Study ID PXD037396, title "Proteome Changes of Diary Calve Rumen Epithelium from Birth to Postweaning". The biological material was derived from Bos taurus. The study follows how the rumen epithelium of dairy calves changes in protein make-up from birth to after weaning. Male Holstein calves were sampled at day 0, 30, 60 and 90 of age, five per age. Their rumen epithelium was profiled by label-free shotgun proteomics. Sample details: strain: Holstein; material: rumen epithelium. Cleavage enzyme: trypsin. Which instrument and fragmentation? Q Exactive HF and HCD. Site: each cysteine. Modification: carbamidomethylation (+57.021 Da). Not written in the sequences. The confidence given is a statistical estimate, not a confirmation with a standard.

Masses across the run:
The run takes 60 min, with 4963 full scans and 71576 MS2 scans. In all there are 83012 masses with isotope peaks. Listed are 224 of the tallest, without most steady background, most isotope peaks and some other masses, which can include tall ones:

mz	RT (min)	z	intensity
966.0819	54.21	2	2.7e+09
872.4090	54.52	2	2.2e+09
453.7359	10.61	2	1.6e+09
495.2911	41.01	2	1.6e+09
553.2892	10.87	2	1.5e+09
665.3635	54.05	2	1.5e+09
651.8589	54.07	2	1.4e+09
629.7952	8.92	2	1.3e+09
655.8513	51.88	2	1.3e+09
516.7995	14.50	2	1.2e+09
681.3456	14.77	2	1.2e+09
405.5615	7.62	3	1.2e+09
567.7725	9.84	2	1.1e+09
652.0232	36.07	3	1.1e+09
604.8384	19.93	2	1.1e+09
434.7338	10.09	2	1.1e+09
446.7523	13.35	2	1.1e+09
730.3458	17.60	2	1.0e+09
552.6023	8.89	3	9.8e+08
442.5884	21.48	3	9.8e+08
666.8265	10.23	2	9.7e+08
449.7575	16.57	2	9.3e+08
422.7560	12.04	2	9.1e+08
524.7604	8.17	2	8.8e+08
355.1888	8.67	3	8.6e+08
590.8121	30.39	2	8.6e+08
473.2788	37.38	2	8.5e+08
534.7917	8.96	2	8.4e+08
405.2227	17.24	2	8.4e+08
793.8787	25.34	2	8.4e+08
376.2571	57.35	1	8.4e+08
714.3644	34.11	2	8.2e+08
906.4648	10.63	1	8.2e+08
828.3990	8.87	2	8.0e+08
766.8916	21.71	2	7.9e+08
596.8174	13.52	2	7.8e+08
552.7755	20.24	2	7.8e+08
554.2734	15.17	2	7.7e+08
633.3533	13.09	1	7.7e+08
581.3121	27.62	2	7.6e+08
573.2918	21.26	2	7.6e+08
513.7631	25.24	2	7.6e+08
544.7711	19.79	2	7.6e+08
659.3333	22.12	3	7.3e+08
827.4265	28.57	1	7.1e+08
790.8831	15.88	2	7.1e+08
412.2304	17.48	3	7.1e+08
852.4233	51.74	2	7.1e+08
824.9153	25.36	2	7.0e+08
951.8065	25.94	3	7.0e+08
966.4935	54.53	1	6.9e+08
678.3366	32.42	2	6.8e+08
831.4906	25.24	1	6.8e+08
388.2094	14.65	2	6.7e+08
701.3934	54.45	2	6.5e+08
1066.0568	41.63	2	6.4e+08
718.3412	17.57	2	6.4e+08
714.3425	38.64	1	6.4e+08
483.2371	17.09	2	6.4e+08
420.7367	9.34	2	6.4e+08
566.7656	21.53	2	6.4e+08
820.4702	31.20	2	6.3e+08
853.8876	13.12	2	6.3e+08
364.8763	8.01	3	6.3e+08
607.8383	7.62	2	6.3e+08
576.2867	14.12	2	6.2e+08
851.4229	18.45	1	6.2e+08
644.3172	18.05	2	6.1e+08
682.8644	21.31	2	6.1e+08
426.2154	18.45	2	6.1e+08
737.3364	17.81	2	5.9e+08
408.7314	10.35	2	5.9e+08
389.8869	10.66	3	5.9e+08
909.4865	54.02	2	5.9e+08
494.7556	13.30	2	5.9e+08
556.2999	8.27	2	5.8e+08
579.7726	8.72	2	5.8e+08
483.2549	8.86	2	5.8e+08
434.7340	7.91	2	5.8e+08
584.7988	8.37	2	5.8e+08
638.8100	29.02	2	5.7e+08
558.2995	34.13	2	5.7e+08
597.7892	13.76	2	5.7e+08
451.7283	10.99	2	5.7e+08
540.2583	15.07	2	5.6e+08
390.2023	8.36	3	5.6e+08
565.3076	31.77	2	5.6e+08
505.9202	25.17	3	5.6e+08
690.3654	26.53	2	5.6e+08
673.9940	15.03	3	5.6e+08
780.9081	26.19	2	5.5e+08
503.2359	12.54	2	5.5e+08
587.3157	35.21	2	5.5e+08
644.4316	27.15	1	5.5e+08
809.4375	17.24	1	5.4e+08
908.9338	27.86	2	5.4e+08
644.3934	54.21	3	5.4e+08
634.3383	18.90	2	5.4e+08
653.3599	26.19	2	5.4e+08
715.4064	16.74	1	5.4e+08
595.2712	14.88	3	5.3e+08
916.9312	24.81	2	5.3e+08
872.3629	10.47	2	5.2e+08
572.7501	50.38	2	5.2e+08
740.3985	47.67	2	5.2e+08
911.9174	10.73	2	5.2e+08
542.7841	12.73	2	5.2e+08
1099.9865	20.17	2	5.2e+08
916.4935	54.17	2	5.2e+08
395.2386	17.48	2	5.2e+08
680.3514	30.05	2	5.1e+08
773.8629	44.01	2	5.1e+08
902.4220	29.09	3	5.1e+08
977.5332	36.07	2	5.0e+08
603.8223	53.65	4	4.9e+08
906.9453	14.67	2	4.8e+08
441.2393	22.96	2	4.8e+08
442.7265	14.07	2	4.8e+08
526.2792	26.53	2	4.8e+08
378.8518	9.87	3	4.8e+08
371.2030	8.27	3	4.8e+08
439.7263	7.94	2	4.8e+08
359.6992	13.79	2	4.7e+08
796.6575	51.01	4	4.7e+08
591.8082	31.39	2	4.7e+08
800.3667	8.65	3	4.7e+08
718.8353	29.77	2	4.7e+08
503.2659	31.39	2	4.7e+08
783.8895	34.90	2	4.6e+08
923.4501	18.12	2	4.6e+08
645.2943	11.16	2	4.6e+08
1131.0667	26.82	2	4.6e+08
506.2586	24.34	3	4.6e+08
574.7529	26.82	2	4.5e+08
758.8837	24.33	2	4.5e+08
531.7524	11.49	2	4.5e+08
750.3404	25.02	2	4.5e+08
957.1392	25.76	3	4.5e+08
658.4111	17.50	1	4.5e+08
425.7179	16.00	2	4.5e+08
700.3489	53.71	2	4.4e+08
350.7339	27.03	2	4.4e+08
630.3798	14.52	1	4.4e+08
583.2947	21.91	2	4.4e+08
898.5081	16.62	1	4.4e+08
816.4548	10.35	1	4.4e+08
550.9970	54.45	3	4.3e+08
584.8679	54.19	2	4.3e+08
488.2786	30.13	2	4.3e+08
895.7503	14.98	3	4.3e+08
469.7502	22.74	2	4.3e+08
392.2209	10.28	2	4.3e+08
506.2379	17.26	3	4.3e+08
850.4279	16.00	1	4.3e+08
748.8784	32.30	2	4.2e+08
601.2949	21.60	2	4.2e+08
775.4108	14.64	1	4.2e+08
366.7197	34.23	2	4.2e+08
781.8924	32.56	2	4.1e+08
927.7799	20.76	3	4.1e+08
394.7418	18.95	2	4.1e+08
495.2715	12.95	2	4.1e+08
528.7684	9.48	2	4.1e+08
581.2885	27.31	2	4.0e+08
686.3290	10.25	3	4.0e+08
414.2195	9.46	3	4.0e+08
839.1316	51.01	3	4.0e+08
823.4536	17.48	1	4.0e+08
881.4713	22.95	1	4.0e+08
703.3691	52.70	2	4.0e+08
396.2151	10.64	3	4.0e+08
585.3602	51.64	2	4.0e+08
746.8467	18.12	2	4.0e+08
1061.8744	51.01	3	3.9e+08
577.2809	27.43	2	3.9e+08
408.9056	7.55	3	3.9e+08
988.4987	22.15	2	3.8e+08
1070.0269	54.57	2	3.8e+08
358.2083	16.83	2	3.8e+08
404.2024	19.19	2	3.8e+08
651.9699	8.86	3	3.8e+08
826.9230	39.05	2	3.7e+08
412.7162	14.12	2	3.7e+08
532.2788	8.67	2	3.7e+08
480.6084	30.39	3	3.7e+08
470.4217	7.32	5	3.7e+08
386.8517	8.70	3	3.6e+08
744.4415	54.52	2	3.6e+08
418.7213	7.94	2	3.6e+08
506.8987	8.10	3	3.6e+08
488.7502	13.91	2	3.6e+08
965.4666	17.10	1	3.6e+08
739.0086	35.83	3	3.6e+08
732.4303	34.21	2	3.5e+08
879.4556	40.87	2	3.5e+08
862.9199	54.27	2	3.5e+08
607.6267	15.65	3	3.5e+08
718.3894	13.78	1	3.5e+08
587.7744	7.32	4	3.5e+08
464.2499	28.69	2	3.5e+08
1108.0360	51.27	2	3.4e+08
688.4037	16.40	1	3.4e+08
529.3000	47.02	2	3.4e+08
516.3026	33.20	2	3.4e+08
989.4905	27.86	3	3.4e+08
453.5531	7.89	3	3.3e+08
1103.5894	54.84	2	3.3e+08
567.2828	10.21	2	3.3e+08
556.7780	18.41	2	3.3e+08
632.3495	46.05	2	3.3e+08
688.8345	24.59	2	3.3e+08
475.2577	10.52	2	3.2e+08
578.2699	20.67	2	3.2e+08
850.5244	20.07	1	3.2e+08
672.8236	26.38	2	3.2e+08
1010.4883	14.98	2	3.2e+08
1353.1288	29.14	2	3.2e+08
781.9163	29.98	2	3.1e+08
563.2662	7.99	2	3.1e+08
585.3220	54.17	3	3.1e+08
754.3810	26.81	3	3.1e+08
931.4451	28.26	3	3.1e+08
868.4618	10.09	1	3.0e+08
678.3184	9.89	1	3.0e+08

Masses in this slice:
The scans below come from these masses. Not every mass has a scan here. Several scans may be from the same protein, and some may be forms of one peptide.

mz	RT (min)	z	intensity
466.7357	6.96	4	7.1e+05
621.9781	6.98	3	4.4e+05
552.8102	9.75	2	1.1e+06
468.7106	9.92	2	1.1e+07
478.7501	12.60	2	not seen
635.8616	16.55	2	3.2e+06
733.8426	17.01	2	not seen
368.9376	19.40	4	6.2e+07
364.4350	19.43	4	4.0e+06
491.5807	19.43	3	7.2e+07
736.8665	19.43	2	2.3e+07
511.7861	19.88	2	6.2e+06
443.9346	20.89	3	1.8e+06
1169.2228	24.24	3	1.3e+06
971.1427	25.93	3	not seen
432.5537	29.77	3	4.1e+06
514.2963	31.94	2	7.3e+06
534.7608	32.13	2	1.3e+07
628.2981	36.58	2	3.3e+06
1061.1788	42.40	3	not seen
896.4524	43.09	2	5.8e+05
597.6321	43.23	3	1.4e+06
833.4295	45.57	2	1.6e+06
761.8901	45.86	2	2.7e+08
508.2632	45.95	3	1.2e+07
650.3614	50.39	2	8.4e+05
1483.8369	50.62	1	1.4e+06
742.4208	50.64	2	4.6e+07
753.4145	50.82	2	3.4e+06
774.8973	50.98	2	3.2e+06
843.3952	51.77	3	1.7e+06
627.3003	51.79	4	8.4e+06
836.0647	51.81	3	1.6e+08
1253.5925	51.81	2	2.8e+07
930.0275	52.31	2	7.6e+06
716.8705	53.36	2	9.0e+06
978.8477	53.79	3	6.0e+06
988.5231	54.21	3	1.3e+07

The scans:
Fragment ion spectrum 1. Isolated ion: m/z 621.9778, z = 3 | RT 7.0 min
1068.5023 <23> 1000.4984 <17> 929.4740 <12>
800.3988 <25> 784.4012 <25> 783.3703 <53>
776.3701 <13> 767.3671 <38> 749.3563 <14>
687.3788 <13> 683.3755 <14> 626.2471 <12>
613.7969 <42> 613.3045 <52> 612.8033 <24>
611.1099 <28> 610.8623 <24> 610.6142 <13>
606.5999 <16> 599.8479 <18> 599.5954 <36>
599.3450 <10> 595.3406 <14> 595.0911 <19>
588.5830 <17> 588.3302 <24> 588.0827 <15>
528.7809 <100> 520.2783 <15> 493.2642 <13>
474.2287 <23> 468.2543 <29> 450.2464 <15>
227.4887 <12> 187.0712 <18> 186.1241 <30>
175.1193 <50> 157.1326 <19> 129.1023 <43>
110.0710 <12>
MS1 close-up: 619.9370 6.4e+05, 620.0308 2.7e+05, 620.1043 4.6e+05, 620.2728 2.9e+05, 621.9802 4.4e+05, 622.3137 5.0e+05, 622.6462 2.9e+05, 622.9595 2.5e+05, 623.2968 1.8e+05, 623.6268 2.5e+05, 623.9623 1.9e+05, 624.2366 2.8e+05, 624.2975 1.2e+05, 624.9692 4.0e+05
Suggested sequence: ALQHTESPSETSKPHSK
Conf.: good
Other candidates: -
Annotation: 110.07 H immonium, 129.10 y1-H2O, 157.13 a2, 450.25 b4, 468.25 y4, 683.38 y6, 749.36 b7-H2O, 767.37 b7, 776.37 y14 2+, 1000.50 y9

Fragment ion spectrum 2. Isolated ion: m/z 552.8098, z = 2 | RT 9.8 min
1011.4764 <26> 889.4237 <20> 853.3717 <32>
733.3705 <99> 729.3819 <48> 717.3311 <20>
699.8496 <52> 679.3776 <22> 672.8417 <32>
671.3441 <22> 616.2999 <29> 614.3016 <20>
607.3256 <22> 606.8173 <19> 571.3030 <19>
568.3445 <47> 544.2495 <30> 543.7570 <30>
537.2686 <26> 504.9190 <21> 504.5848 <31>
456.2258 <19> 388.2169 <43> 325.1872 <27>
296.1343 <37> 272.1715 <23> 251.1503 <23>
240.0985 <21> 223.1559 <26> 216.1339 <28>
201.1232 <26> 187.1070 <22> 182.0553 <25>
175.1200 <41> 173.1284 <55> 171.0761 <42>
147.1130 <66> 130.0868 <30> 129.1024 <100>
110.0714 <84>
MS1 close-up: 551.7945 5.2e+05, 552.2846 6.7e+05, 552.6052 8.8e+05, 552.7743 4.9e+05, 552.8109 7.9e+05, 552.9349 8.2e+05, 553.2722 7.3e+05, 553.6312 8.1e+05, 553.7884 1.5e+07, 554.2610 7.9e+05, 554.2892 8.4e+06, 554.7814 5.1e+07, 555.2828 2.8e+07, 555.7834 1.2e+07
Suggested sequence: GTHLQPGPAVK
Conf.: good
Other candidates: -
Annotation: 110.07 H immonium, 129.10 y1-H2O, 130.09 y1-NH3, 147.11 y1, 296.13 b3, 325.19 internal GPAV, 537.27 b5, 568.34 y6, 679.38 y7-NH3

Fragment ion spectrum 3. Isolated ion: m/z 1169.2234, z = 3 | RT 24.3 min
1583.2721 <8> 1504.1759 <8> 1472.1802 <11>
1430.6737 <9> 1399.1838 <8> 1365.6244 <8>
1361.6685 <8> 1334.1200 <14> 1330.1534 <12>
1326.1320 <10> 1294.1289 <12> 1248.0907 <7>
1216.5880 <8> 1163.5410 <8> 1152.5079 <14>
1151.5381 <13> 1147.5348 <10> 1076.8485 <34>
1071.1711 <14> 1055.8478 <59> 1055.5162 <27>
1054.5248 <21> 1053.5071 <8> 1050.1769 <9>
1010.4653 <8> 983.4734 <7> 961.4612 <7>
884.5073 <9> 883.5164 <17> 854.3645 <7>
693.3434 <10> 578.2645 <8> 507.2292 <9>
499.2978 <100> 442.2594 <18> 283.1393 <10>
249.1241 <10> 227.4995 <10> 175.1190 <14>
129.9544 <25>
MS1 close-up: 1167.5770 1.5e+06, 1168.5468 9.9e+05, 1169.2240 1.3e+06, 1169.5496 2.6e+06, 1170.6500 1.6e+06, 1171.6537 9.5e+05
Suggested sequence: FEPGQSHAGVVQYSHNQM(+15.99)QEHVDLRDPNIR with an M+1 precursor
Conf.: tentative
Other candidates: -
Annotation: 175.12 y1, 249.12 a2, 283.14 internal PGQ, 442.26 y7 2+, 499.30 y4, 507.23 internal PGQSH, 578.26 internal PGQSHA, 854.36 b8, 883.52 y7, 1010.47 b10, 1076.85 y28 3+, 1248.09 y20 2+, 1326.13 y22 2+, 1361.67 y23 2+

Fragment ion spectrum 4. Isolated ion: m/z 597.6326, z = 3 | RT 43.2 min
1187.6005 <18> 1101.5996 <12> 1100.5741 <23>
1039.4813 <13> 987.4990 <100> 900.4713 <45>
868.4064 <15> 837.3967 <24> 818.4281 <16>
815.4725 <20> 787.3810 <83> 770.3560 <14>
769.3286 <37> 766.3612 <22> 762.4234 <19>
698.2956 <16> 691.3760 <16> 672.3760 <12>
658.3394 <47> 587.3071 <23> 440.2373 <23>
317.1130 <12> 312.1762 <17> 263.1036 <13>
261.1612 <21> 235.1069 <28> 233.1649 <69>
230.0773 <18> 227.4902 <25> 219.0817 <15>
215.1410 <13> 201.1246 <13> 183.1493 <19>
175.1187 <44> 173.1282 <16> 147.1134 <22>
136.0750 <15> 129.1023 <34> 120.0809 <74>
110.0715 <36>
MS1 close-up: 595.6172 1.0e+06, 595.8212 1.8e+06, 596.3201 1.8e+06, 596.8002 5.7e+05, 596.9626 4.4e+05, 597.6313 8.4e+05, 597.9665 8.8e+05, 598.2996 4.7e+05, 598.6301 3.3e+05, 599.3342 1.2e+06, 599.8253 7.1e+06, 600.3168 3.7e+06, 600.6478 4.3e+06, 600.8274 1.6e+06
Suggested sequence: IFNDNSLSIEAFQHR
Conf.: firm
Other candidates: -
Annotation: 110.07 H immonium, 120.08 F immonium, 173.13 internal SL-CO, 175.12 y1, 201.12 internal SL, 230.08 internal ND, 233.16 a2, 261.16 b2, 312.18 y2, 440.24 y3, 587.31 y4, 658.34 y5, 770.36 y6-NH3, 787.38 y6, 900.47 y7, 987.50 y8, 1100.57 y9, 1187.60 y10

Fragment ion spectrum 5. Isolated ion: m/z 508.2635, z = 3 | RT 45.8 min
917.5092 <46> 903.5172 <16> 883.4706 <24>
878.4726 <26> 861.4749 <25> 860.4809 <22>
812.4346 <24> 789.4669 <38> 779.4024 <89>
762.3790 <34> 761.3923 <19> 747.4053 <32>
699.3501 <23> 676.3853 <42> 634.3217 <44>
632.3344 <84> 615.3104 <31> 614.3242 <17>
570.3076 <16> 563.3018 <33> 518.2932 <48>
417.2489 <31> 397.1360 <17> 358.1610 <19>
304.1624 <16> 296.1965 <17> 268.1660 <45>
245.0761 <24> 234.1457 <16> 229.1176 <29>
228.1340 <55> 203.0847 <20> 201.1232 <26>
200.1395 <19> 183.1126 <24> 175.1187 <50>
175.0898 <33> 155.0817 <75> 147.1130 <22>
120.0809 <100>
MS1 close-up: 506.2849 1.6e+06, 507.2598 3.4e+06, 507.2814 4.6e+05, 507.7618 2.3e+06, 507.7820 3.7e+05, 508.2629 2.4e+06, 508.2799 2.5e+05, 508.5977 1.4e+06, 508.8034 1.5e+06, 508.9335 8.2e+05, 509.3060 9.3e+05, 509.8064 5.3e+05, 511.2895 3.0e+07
Suggested sequence: LDESTVVFNTLER
Conf.: firm
Other candidates: -
Annotation: 120.08 F immonium, 175.12 y1, 201.12 a2, 229.12 b2, 245.08 internal DE, 304.16 y2, 358.16 b3, 417.25 y3, 518.29 y4, 614.32 y5-H2O, 615.31 y5-NH3, 632.33 y5, 761.39 y6-H2O, 762.38 y6-NH3, 779.40 y6, 878.47 y7
Another precursor seems to contribute: LNILDTLSK, 2+, precursor 508.80. Ions: 147.11 y1, 228.13 b2, 234.15 y2, 563.30 y5, 676.39 y6, 789.47 y7, 903.52 y8

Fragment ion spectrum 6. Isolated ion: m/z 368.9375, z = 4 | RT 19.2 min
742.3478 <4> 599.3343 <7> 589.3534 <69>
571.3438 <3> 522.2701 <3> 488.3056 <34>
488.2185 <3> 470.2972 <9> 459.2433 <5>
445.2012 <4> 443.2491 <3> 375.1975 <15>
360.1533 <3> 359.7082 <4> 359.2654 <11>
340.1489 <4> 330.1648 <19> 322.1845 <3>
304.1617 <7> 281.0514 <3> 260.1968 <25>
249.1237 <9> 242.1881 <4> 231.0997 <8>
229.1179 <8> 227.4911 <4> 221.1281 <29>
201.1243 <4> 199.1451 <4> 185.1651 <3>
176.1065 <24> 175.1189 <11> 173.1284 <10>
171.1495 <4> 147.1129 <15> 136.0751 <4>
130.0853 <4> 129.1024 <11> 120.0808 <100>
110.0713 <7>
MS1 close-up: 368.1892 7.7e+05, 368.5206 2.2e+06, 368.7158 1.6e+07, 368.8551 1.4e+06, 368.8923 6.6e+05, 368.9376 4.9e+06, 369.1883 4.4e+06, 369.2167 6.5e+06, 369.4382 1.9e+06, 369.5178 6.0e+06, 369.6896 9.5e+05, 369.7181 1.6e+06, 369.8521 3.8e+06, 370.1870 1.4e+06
Suggested sequence: VVIADSEYHHFR
Conf.: good
Other candidates: -
Annotation: 110.07 H immonium, 120.08 F immonium, 136.08 Y immonium, 171.15 a2, 175.12 y1, 199.15 b2, 322.18 y2, 459.24 y3, 488.22 y7 2+, 742.35 y5-NH3

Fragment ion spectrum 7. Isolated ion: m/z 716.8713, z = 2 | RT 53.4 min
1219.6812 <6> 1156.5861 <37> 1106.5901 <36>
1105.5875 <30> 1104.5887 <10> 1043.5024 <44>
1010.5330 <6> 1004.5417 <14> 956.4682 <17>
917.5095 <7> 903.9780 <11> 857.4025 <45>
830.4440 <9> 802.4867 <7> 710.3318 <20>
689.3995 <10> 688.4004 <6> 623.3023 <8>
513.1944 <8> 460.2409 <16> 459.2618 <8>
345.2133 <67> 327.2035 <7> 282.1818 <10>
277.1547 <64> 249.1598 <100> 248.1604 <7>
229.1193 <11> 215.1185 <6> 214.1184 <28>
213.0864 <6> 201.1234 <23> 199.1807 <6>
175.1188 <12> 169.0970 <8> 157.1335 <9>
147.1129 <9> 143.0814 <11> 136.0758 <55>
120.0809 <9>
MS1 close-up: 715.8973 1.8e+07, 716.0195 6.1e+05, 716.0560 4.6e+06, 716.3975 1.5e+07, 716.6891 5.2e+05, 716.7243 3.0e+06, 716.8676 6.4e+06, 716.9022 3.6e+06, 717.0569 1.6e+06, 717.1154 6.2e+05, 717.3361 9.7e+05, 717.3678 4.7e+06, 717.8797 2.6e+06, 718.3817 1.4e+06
Suggested sequence: YLLSVFSYDPTK
Conf.: firm
Other candidates: -
Annotation: 120.08 F immonium, 136.08 Y immonium, 147.11 y1, 201.12 internal LS, 213.09 internal DP, 248.16 y2, 249.16 a2, 277.15 b2, 327.20 y3-H2O, 345.21 y3, 459.26 b4-H2O, 460.24 y4, 513.19 internal FSYD, 623.30 y5, 710.33 y6, 857.40 y7, 956.47 y8, 1043.50 y9, 1156.59 y10

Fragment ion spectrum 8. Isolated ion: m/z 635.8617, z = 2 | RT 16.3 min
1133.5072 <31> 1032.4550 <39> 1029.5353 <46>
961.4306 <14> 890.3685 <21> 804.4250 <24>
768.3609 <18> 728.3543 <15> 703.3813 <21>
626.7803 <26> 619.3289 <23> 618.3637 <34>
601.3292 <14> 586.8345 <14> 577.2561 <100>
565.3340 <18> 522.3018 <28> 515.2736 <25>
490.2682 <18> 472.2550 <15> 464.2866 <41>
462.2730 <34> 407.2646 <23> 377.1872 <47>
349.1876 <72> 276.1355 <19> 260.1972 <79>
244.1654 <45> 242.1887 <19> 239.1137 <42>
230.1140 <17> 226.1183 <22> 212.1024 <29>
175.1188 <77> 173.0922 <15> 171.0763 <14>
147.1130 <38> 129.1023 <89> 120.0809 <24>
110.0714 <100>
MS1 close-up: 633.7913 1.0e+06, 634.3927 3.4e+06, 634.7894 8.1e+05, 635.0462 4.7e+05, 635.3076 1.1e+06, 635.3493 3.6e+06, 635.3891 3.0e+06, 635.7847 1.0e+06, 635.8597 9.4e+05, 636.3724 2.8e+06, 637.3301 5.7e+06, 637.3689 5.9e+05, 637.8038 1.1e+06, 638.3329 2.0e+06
Suggested sequence: IKPQTPNTFPK
Conf.: firm
Other candidates: -
Annotation: 120.08 F immonium, 129.10 y1-H2O, 147.11 y1, 242.19 b2, 244.17 y2, 515.27 y9 2+, 703.38 y6, 804.43 y7, 1029.54 y9

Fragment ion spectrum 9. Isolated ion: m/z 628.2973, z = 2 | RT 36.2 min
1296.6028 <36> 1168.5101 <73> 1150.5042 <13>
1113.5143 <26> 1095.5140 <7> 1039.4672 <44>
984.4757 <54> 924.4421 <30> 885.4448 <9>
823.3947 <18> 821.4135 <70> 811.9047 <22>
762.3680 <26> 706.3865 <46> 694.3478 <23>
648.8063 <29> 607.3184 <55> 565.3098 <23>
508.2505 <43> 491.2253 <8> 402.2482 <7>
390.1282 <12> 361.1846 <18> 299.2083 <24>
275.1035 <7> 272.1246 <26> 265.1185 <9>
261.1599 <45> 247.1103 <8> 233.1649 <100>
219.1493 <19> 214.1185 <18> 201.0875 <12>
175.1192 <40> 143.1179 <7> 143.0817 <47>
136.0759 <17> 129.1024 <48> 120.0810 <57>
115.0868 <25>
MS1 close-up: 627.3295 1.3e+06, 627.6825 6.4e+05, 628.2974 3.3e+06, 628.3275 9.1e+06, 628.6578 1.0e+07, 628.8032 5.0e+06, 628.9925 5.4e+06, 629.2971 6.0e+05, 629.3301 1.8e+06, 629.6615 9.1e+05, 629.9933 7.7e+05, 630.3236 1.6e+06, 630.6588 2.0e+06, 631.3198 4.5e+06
Suggested sequence: AAEYDVVFGER
Conf.: firm
Other candidates: -
Annotation: 115.09 a2, 120.08 F immonium, 136.08 Y immonium, 143.08 b2, 175.12 y1, 201.09 internal AE, 272.12 b3, 361.18 y3, 491.23 y4-NH3, 508.25 y4, 607.32 y5, 706.39 y6, 821.41 y7, 984.48 y8, 1095.51 y9-H2O, 1113.51 y9

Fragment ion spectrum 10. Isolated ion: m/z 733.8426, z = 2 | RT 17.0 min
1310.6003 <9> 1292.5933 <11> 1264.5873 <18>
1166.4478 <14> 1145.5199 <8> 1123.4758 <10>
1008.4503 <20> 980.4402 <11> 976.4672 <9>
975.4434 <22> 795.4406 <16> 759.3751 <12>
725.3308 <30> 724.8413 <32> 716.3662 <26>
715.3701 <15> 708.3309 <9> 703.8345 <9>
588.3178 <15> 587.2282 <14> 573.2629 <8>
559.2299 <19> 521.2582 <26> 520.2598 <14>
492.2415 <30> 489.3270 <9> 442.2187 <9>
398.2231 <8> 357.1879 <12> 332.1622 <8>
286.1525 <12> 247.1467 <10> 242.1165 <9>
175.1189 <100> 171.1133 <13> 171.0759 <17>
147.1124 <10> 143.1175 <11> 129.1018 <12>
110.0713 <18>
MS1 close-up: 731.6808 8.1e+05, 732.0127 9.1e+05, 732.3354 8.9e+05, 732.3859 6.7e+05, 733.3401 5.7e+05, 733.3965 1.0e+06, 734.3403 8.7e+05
Suggested sequence: AVIADSEYHHFR + a sodium ion in place of a proton (+21.982 Da) (site open)
Conf.: good
Other candidates: -
Annotation: 110.07 H immonium, 143.12 a2, 171.11 b2, 175.12 y1, 442.22 y3-NH3, 492.24 b5, 573.26 b10 2+, 708.33 b7, 724.84 precursor-H2O 2+, 725.33 precursor-NH3 2+, 759.38 y5, 975.44 y7, 1008.45 b9, 1145.52 b10, 1166.45 y9-NH3, 1264.59 a11, 1292.59 b11

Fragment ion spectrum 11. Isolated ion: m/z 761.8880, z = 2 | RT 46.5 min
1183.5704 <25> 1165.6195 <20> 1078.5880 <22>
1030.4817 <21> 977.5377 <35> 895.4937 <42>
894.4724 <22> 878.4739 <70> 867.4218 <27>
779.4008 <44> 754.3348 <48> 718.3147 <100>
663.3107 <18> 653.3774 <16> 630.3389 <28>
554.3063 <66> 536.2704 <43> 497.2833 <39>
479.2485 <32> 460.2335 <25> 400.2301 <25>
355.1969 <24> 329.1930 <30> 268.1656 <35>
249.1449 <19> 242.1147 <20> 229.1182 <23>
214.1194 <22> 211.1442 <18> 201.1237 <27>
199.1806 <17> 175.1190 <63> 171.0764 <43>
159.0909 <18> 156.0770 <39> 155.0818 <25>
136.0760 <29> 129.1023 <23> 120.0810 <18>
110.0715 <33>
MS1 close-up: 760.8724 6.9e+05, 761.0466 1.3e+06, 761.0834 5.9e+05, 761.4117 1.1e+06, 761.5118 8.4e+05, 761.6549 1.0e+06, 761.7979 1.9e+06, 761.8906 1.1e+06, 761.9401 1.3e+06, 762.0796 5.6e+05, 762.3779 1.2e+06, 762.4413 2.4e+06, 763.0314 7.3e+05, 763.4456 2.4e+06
The same neutral mass as scan 5, in a different charge state. The peaks in common include scan 5's b2, y1, y6 and y7.
Suggested sequence: LDESTVVFNTLER
Conf.: firm
Other candidates: -
Annotation: 120.08 F immonium, 175.12 y1, 201.12 a2, 229.12 b2, 779.40 y6, 878.47 y7, 977.54 y8, 1078.59 y9, 1165.62 y10

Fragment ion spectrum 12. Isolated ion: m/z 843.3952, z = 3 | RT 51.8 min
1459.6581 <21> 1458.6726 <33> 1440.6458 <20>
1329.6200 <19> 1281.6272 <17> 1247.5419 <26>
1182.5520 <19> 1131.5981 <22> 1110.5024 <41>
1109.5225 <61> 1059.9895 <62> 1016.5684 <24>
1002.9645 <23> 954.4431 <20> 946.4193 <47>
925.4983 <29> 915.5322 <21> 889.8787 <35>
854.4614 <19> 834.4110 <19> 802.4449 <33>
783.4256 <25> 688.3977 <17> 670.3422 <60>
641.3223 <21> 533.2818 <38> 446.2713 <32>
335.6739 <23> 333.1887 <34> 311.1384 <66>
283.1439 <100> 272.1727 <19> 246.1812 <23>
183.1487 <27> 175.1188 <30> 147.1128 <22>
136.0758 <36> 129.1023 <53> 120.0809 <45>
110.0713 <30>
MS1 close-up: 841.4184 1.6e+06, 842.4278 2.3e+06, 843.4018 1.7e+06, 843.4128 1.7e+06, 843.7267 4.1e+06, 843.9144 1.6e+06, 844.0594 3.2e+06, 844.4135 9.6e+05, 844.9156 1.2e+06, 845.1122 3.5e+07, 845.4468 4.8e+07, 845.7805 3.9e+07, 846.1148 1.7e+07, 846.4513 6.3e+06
Suggested sequence: FYVNLLCGEEPGSDAALHFNPR plus a sodium ion in place of a proton (+21.982 Da), site not determined
Conf.: good
Other candidates: -
Annotation: 110.07 H immonium, 120.08 F immonium, 136.08 Y immonium, 175.12 y1, 272.17 y2, 283.14 a2, 311.14 b2, 335.67 y5 2+, 533.28 y4, 641.32 y12 2+, 670.34 y5, 783.43 y6, 854.46 y7, 889.88 y16 2+, 925.50 y8, 946.42 y17 2+, 1002.96 y18 2+, 1059.99 y19 2+, 1109.52 y20 2+, 1247.54 b10, 1281.63 y12

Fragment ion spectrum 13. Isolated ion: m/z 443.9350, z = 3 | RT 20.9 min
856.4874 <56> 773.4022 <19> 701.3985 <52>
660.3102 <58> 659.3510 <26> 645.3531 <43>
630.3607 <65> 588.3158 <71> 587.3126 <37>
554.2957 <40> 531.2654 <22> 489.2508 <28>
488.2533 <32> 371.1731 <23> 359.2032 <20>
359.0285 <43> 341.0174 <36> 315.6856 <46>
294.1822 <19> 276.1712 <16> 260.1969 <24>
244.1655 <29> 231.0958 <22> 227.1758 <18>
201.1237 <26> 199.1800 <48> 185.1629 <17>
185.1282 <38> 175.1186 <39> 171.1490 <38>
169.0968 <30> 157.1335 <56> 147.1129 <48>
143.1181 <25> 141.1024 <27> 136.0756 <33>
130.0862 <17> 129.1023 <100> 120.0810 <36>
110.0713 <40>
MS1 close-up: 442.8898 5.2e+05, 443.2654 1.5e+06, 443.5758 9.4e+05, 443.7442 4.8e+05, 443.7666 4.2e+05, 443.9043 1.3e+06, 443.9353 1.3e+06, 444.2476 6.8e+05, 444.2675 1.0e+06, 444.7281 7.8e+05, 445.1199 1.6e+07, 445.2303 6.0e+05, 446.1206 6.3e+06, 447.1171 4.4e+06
Suggested sequence: VVFKPSVVQQAK
Conf.: tentative
Other candidates: -
Annotation: 120.08 F immonium, 129.10 y1-H2O, 130.09 y1-NH3, 147.11 y1, 171.15 a2, 201.12 y2-NH3, 856.49 y8

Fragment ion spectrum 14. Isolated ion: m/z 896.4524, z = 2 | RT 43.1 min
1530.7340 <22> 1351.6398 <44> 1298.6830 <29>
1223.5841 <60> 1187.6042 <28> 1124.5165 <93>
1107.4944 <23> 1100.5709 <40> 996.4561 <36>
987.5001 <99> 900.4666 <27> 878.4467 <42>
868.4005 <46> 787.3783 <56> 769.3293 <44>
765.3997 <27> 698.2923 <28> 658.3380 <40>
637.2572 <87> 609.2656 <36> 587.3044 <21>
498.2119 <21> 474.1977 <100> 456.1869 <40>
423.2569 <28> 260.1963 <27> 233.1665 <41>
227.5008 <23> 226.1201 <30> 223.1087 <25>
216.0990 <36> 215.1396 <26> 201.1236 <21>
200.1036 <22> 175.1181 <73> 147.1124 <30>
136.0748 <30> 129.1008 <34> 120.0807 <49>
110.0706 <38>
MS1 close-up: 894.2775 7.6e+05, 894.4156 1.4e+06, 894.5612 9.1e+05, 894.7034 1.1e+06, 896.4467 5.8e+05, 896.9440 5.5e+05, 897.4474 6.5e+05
Suggested sequence: IFNDNSLSIEAFQHR with an M+1 precursor
Conf.: firm
Other candidates: -
Annotation: 110.07 H immonium, 120.08 F immonium, 175.12 y1, 233.17 a2, 587.30 y4, 658.34 y5, 787.38 y6, 900.47 y7, 987.50 y8, 1100.57 y9, 1187.60 y10, 1351.64 b12, 1530.73 y13

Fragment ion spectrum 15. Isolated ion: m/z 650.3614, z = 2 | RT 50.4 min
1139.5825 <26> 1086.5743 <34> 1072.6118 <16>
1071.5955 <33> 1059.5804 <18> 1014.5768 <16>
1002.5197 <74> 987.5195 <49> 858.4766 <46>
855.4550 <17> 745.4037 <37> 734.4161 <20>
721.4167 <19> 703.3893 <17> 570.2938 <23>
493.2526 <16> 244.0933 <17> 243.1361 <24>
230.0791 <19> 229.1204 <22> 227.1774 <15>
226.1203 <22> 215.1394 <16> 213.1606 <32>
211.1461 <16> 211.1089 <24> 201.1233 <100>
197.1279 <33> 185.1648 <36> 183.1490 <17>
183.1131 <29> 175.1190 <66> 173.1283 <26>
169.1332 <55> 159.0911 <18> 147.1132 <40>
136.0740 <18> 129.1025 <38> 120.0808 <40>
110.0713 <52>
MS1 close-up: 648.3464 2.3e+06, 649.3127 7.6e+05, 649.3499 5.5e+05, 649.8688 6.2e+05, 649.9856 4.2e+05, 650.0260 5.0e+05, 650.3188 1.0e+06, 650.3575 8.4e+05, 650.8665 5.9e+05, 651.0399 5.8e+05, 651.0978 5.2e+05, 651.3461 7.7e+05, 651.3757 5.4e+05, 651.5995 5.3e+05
Suggested sequence: EVGGDLQLELVK
Conf.: tentative
Other candidates: -
Annotation: 129.10 y1-H2O, 147.11 y1, 201.12 a2, 211.11 b2-H2O, 229.12 b2, 1014.58 y9, 1071.60 y10

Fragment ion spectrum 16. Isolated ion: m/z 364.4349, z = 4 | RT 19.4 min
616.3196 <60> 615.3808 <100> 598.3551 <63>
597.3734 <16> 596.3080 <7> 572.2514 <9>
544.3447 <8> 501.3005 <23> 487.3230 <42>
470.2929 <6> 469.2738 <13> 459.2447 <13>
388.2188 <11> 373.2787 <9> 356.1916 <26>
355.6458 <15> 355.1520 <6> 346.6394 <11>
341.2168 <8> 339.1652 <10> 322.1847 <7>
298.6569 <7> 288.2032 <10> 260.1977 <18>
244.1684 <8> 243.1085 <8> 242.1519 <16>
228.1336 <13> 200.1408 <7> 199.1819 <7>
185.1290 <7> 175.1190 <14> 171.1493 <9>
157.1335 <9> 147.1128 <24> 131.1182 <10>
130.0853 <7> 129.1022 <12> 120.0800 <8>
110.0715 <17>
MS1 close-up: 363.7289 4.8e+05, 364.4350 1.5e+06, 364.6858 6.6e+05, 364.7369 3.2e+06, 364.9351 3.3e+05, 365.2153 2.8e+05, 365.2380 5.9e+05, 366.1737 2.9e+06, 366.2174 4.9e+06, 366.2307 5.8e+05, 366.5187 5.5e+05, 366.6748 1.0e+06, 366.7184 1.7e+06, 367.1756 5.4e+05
Suggested sequence: VVIADS(-18.01)EYHHFR
Conf.: speculative
Other candidates: VVIAD(-18.01)SEYHHFR [speculative]; VVIADSE(-18.01)YHHFR [speculative]
The doubt is over which residue is modified.
Annotation for the first candidate: 110.07 H immonium, 120.08 F immonium, 171.15 a2, 175.12 y1, 298.66 y4 2+, 322.18 y2, 459.24 y3, 572.25 y9 2+, 596.31 y4

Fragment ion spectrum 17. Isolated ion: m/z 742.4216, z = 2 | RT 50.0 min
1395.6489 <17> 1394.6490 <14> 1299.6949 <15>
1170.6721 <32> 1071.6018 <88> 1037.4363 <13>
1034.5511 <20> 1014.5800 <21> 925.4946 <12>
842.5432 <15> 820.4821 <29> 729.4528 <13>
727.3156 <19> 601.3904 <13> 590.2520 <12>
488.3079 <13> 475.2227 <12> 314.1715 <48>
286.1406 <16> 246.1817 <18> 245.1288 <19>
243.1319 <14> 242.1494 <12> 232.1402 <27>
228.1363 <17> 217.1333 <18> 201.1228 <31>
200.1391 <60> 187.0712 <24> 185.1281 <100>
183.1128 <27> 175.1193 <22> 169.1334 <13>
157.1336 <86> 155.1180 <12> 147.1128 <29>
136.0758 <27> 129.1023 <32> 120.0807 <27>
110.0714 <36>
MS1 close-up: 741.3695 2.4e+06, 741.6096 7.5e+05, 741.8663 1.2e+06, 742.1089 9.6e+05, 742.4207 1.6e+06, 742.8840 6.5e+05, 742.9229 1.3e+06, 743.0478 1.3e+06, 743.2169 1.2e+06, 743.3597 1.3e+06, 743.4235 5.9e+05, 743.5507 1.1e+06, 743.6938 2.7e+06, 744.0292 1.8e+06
Suggested sequence: ALEVGGDLQLELVK
Conf.: firm
Other candidates: -
Annotation: 129.10 y1-H2O, 147.11 y1, 157.13 a2, 185.13 b2, 242.15 internal LQ, 243.13 internal LE, 246.18 y2, 286.14 internal EVG, 314.17 b3, 488.31 y4, 601.39 y5, 729.45 y6, 842.54 y7, 1014.58 y9, 1071.60 y10, 1170.67 y11

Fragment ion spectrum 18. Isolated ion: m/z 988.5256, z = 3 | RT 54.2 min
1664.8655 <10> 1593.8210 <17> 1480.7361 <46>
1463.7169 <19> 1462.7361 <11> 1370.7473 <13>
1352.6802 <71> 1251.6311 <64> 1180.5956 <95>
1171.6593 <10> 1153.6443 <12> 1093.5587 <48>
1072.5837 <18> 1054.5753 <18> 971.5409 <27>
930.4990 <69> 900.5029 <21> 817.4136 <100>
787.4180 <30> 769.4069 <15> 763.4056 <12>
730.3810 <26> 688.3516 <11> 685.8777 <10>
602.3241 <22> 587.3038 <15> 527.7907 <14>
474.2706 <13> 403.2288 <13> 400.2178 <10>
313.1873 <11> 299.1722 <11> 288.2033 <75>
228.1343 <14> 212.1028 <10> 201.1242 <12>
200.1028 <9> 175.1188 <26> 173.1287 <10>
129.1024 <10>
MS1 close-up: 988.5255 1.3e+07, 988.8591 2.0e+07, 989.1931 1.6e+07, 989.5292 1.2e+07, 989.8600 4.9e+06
Suggested sequence: LSKEETVLATVQALQTASYLSQQADLR
Conf.: firm
Other candidates: -
Annotation: 173.13 a2, 175.12 y1, 200.10 internal QA, 201.12 b2, 228.13 internal VQ, 288.20 y2, 299.17 internal VQA, 313.19 internal QAL, 400.22 internal ATVQ, 403.23 y3, 474.27 y4, 527.79 b10-H2O 2+, 587.30 b5, 602.32 y5, 685.88 b13 2+, 688.35 b6, 730.38 y6, 769.41 b7-H2O, 787.42 b7, 817.41 y7, 900.50 b8, 930.50 y8, 971.54 b9, 1054.58 b10-H2O, 1072.58 b10, 1093.56 y9, 1153.64 b11-H2O, 1171.66 b11, 1180.60 y10, 1251.63 y11, 1352.68 y12, 1370.75 b13, 1462.74 y13-H2O, 1463.72 y13-NH3, 1480.74 y13, 1593.82 y14, 1664.87 y15

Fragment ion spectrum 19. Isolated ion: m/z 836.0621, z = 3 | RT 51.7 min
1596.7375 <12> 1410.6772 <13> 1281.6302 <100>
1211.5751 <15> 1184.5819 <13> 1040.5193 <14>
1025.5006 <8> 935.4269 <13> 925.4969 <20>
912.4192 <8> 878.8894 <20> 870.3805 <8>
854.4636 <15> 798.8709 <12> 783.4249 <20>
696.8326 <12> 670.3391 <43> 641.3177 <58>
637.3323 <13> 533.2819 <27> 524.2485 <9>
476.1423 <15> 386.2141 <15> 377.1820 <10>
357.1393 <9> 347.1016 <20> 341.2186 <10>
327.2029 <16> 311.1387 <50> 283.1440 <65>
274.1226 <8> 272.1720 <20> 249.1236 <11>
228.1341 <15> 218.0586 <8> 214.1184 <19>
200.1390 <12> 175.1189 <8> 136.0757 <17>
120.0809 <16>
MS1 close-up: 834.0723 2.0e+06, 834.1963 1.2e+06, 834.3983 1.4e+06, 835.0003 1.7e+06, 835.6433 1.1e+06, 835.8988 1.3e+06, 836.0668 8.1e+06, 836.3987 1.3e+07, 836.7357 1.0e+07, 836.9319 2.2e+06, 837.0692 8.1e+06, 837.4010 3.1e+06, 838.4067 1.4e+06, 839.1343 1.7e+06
Relative to scan 12, the neutral mass is about 22.00 Da lighter. The peaks in common include scan 12's y2, y4, y5, y6, y7, y8, y12 and y12 2+. Shifted by that mass, divided by the ion's charge: scan 12's y16 2+ to 878.89, y17 2+ to 935.43.
Suggested sequence: FYVNLLCGEEPGSDAALHFNPR
Conf.: firm
Other candidates: -
Annotation: 120.08 F immonium, 136.08 Y immonium, 175.12 y1, 200.14 internal NL-CO, 214.12 internal VN, 218.06 internal CG, 228.13 internal NL, 272.17 y2, 274.12 internal LC, 283.14 a2, 311.14 b2, 327.20 internal VNL, 341.22 internal NLL, 347.10 internal CGE, 357.14 internal PGSD, 377.18 internal YVN, 386.21 y3, 476.14 internal CGEE, 524.25 b4, 533.28 y4, 637.33 b5, 641.32 y12 2+, 670.34 y5, 696.83 y13-H2O 2+, 783.42 y6, 798.87 y15 2+, 854.46 y7, 870.38 y16-NH3 2+, 878.89 y16 2+, 925.50 y8, 935.43 y17 2+, 1040.52 y9, 1184.58 y11, 1281.63 y12, 1410.68 y13, 1596.74 y15

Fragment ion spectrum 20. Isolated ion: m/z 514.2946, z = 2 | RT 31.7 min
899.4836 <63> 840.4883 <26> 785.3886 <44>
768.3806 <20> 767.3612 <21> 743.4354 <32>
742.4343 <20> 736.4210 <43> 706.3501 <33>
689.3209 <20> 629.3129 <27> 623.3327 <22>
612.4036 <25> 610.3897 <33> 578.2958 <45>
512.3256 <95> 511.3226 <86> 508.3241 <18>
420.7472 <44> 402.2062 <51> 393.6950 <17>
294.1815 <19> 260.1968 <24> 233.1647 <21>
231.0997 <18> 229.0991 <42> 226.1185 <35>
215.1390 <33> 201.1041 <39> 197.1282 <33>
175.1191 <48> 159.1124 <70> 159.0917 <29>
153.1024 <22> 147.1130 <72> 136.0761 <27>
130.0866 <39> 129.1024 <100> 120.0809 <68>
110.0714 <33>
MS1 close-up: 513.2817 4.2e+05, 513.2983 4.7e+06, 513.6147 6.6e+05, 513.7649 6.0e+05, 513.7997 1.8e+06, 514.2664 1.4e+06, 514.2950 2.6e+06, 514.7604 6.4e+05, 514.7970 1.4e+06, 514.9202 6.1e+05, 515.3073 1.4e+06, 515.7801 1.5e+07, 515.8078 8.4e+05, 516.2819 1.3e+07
Suggested sequence: KYLDTFLK
Conf.: firm
Other candidates: -
Annotation: 120.08 F immonium, 129.10 y1-H2O, 130.09 y1-NH3, 136.08 Y immonium, 147.11 y1, 260.20 y2, 623.33 y5, 736.42 y6, 768.38 b6, 899.48 y7

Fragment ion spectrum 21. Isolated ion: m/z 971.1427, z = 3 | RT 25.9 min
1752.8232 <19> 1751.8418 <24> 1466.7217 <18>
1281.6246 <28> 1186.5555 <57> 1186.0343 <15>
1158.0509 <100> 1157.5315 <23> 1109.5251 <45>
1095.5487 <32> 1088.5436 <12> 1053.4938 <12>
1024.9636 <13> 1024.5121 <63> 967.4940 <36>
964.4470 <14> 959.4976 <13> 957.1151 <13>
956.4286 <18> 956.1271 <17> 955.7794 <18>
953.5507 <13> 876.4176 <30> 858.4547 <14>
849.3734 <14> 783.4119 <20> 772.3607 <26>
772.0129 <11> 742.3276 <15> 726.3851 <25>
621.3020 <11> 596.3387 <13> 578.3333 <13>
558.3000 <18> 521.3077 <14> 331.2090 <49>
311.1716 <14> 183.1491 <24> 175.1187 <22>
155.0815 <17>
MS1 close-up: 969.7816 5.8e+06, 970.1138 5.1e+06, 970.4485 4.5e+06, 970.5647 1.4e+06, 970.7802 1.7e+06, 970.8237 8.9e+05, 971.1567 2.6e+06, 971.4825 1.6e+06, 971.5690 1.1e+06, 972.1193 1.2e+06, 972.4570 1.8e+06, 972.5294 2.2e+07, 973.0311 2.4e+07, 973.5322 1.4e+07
Suggested sequence: unassigned

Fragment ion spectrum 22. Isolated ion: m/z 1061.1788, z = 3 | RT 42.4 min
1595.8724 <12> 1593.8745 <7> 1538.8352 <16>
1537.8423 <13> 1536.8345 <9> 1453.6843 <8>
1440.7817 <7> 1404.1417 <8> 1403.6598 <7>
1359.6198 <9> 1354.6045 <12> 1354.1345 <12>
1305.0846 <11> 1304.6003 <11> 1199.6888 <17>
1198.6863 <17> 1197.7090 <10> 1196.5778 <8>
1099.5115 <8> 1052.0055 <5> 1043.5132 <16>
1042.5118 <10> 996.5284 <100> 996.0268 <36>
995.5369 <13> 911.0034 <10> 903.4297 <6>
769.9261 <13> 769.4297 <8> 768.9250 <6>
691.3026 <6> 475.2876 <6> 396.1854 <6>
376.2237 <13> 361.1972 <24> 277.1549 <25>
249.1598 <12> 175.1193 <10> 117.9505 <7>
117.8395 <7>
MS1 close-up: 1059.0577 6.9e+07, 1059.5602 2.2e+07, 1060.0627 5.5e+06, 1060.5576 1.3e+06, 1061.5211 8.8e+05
Suggested sequence: YLVVVTDGHPLEGYKEPCGGLEDAVNEAK + a sodium ion in place of a proton (+21.982 Da) (site open)
Conf.: tentative
Other candidates: -
Annotation: 249.16 a2, 277.15 b2, 376.22 b3, 475.29 b4, 691.30 y13 2+, 1099.51 y20 2+, 1304.60 y24 2+, 1354.13 y25 2+, 1403.66 y26 2+

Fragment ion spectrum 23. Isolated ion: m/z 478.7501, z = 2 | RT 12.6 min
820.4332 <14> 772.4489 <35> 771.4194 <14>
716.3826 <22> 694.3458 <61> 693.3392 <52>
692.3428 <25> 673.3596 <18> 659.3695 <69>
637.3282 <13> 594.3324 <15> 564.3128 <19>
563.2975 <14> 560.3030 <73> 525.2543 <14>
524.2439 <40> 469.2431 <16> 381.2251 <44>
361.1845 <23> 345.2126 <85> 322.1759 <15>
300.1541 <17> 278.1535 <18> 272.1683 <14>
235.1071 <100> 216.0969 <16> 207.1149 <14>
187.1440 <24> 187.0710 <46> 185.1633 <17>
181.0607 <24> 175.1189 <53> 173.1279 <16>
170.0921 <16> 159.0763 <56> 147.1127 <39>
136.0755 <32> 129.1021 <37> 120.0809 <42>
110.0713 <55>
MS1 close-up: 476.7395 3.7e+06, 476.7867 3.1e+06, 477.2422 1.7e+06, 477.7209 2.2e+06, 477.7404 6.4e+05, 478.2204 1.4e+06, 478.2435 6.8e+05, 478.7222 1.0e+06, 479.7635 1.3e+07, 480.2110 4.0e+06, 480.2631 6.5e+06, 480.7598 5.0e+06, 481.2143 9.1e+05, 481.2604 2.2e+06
Suggested sequence: AGSFNVPHK
Conf.: firm
Other candidates: -
Annotation: 110.07 H immonium, 120.08 F immonium, 129.10 y1-H2O, 147.11 y1, 216.10 b3, 381.23 y3, 594.33 y5

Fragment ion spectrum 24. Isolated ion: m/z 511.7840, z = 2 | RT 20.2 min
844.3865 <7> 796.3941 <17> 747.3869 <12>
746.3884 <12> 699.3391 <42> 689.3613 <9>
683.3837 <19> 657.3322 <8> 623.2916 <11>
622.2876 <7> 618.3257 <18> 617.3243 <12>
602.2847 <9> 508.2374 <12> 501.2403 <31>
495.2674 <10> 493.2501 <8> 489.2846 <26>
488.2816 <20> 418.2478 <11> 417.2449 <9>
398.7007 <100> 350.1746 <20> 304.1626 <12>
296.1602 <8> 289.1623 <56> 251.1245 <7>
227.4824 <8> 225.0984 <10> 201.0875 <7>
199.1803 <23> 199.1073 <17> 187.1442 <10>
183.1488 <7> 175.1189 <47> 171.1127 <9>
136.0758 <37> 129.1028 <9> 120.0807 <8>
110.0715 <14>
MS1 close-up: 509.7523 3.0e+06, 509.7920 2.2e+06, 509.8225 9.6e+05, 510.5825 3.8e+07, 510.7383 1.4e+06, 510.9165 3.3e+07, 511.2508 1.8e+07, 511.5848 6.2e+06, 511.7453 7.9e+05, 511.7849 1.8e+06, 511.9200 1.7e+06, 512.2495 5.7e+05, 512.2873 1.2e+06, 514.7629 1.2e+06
Suggested sequence: LLPPTPN(+0.98)NR
Conf.: good
Other candidates: LLPPTPNN(+0.98)R [speculative]
The doubt is over which residue is modified.
Annotation for the first candidate: 171.11 internal PT-CO, 175.12 y1, 199.11 internal PT, 199.18 a2, 251.12 y4 2+, 289.16 y2, 296.16 internal PPT, 350.17 y6 2+, 398.70 y7 2+, 501.24 y4, 508.24 internal PPTPN(+0.98), 602.28 y5, 699.34 y6, 796.39 y7

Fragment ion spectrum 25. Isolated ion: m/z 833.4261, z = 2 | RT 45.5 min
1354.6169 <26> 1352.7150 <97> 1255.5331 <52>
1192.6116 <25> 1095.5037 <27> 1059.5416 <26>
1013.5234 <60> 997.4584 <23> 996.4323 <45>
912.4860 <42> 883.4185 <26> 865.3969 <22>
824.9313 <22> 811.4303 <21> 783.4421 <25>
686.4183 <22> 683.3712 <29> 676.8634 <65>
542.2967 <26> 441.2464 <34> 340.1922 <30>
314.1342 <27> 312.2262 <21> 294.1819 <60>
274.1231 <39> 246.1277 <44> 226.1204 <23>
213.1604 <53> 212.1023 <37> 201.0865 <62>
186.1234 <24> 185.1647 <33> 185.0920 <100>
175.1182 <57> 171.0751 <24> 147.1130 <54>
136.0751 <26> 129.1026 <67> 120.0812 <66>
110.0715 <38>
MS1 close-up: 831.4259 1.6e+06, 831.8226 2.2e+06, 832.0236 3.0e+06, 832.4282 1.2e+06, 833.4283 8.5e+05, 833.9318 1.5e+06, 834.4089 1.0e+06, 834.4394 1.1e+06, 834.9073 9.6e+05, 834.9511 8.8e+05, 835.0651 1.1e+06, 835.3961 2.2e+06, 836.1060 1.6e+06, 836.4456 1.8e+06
Suggested sequence: (+42.01)-AAEPNKTEIQTFFK
Conf.: firm
Other candidates: -
Annotation: 120.08 F immonium, 129.10 y1-H2O, 147.11 y1, 185.09 b2, 201.09 internal AE, 212.10 internal PN, 294.18 y2, 314.13 b3, 441.25 y3, 542.30 y4, 676.86 y11 2+, 683.37 internal PNKTEI, 783.44 y6, 865.40 b8-H2O, 883.42 b8, 912.49 y7, 1013.52 y8, 1352.72 y11

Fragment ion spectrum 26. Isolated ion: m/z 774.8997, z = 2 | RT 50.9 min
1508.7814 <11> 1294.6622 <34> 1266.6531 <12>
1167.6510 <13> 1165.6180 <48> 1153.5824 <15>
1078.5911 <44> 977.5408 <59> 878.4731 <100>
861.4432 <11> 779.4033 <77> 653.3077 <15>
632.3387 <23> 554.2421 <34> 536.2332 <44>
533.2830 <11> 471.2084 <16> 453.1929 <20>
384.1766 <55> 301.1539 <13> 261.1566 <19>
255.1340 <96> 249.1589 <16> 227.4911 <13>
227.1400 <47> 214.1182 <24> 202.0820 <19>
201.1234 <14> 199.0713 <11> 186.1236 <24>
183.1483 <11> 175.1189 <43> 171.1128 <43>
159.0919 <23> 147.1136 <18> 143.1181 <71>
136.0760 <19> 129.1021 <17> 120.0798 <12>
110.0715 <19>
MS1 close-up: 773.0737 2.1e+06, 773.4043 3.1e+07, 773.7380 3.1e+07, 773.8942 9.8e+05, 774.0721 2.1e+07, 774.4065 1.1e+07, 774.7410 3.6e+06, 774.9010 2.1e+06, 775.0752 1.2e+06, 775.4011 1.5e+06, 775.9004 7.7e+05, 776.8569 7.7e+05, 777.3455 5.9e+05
Compared with scan 5, this peptide measures about 26.02 Da heavier. The peaks in common include that scan's y1, y5, y6 and y7. Moved by the same mass: scan 5's b2 to 255.13, b3 to 384.18.
Suggested sequence: (+26.02)-LDESTVVFNTLER
Conf.: good
Other candidates: -
Annotation: 120.08 F immonium, 175.12 y1, 201.12 internal TV, 227.14 a2, 255.13 b2, 384.18 b3, 453.19 b4-H2O, 471.21 b4, 554.24 b5-H2O, 632.34 y5, 653.31 b6-H2O, 779.40 y6, 861.44 y7-NH3, 878.47 y7, 977.54 y8, 1078.59 y9, 1165.62 y10, 1294.66 y11

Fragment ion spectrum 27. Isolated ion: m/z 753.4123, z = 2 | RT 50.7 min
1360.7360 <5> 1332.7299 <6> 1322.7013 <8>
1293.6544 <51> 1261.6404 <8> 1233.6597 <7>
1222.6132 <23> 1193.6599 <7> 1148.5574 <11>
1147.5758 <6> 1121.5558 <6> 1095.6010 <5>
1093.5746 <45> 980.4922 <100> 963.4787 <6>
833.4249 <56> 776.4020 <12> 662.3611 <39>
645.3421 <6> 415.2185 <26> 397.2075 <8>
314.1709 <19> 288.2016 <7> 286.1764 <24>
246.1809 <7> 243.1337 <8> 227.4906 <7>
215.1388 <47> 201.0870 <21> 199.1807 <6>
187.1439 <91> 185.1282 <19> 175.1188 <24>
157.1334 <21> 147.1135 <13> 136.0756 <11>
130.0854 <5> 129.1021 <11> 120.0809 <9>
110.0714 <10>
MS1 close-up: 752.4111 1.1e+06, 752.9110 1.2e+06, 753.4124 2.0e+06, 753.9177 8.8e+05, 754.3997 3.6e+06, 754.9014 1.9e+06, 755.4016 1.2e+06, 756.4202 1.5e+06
Suggested sequence: ALEVGGDLQLELVK with a sodium ion in place of a proton (+21.982 Da); the site is not settled
Conf.: tentative
Other candidates: -
Annotation: 129.10 y1-H2O, 130.09 y1-NH3, 147.11 y1, 157.13 a2, 185.13 b2, 246.18 y2, 286.18 a3, 314.17 b3, 1093.57 y10, 1147.58 b11

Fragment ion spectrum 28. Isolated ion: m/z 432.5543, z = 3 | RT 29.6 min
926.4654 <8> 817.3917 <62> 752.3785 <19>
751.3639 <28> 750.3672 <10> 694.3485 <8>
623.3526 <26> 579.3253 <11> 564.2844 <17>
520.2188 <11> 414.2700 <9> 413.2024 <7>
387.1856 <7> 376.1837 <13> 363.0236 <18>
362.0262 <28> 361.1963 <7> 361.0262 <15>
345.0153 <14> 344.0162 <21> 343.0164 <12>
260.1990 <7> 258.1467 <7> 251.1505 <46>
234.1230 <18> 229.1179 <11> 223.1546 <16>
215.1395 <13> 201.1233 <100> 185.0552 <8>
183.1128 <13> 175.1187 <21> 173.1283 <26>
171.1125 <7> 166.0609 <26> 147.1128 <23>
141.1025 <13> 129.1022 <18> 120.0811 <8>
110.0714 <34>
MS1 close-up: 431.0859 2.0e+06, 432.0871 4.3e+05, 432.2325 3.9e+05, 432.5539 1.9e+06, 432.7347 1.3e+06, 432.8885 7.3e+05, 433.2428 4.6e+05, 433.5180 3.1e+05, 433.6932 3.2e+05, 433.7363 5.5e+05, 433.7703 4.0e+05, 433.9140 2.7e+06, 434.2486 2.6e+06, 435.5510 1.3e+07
Suggested sequence: DLLHPSLDEEK
Conf.: good
Other candidates: -
Annotation: 110.07 H immonium, 129.10 y1-H2O, 147.11 y1, 201.12 a2, 229.12 b2, 258.15 y2-H2O, 387.19 y3-H2O, 413.20 internal PSLD, 520.22 y4, 817.39 y7

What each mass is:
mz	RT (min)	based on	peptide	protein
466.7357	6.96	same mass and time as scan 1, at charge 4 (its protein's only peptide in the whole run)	ALQHTESPSETSKPHSK	TRIP12 (rests on one peptide)
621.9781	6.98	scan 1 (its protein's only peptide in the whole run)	ALQHTESPSETSKPHSK	TRIP12 (rests on one peptide)
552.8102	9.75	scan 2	GTHLQPGPAVK	ITIH5
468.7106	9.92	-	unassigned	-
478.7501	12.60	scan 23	AGSFNVPHK	LGALS7
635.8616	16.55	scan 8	IKPQTPNTFPK	NOLC1
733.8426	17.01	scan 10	AVIADSEYHHFR, carrying a sodium ion in place of a proton (+21.982 Da) at an undetermined site	LGALS7
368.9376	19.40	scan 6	VVIADSEYHHFR	a variant or close relative of LGALS7
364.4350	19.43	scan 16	VVIADS(-18.01)EYHHFR (only a guess)	a variant or close relative of LGALS7, if the peptide is right
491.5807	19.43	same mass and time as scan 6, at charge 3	VVIADSEYHHFR	a variant or close relative of LGALS7
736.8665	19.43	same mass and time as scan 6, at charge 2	VVIADSEYHHFR	a variant or close relative of LGALS7
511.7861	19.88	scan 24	LLPPTPN(+0.98)NR (site uncertain)	COL6A1
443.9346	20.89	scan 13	VVFKPSVVQQAK (uncertain)	ITIH5, if the peptide is right
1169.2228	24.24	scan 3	FEPGQSHAGVVQYSHNQM(+15.99)QEHVDLRDPNIR with an M+1 precursor (uncertain)	COL6A1, if the peptide is right
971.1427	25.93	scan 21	unassigned	-
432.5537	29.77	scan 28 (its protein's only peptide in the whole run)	DLLHPSLDEEK	RPS27L (rests on one peptide)
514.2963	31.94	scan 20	KYLDTFLK	TPMT
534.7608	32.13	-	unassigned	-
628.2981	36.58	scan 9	AAEYDVVFGER	COL6A1
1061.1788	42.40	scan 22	YLVVVTDGHPLEGYKEPCGGLEDAVNEAK, carrying a sodium ion in place of a proton (+21.982 Da) at an undetermined site (only a guess)	COL6A1, if the peptide is right
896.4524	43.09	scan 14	IFNDNSLSIEAFQHR with an M+1 precursor	STAT6
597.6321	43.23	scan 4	IFNDNSLSIEAFQHR	STAT6
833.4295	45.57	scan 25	(+42.01)-AAEPNKTEIQTFFK	ARFGAP2
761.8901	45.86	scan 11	LDESTVVFNTLER	LGALS7
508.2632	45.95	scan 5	LDESTVVFNTLER	LGALS7
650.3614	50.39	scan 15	EVGGDLQLELVK (uncertain)	LGALS7, if the peptide is right
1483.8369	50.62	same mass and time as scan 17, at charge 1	ALEVGGDLQLELVK	LGALS7
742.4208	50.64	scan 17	ALEVGGDLQLELVK	LGALS7
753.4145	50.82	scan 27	ALEVGGDLQLELVK with a sodium ion in place of a proton (+21.982 Da) (unlocalised) (only a guess)	LGALS7, if the peptide is right
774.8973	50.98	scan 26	(+26.02)-LDESTVVFNTLER	LGALS7
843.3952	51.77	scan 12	FYVNLLCGEEPGSDAALHFNPR + a sodium ion in place of a proton (+21.982 Da) (site open)	LGALS7
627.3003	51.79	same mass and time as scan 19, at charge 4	FYVNLLCGEEPGSDAALHFNPR	LGALS7
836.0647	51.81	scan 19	FYVNLLCGEEPGSDAALHFNPR	LGALS7
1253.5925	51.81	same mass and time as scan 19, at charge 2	FYVNLLCGEEPGSDAALHFNPR	LGALS7
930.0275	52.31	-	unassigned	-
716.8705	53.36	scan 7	YLLSVFSYDPTK	TPMT
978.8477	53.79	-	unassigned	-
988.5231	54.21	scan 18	LSKEETVLATVQALQTASYLSQQADLR	RPN2

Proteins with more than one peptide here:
- Scans 5, 6, 10, 11, 12, 17, 19, 23 and 26: 6 peptides of Galectin (LGALS7, A0A3Q1MTP5) or of its close relatives. Scans 15, 16 and 27 may belong here too.
- Scans 7 and 20: 2 peptides of Thiopurine S-methyltransferase (TPMT, Q17QQ2). These scans cover residues 51-58 and 180-191 of its 245 residues.
- Scans 9 and 24: 2 peptides of Collagen alpha-1(VI) chain (COL6A1, E1BI98). These scans cover residues 714-722 and 990-1000 of its 1027 residues. Scans 3 and 22 may belong here too.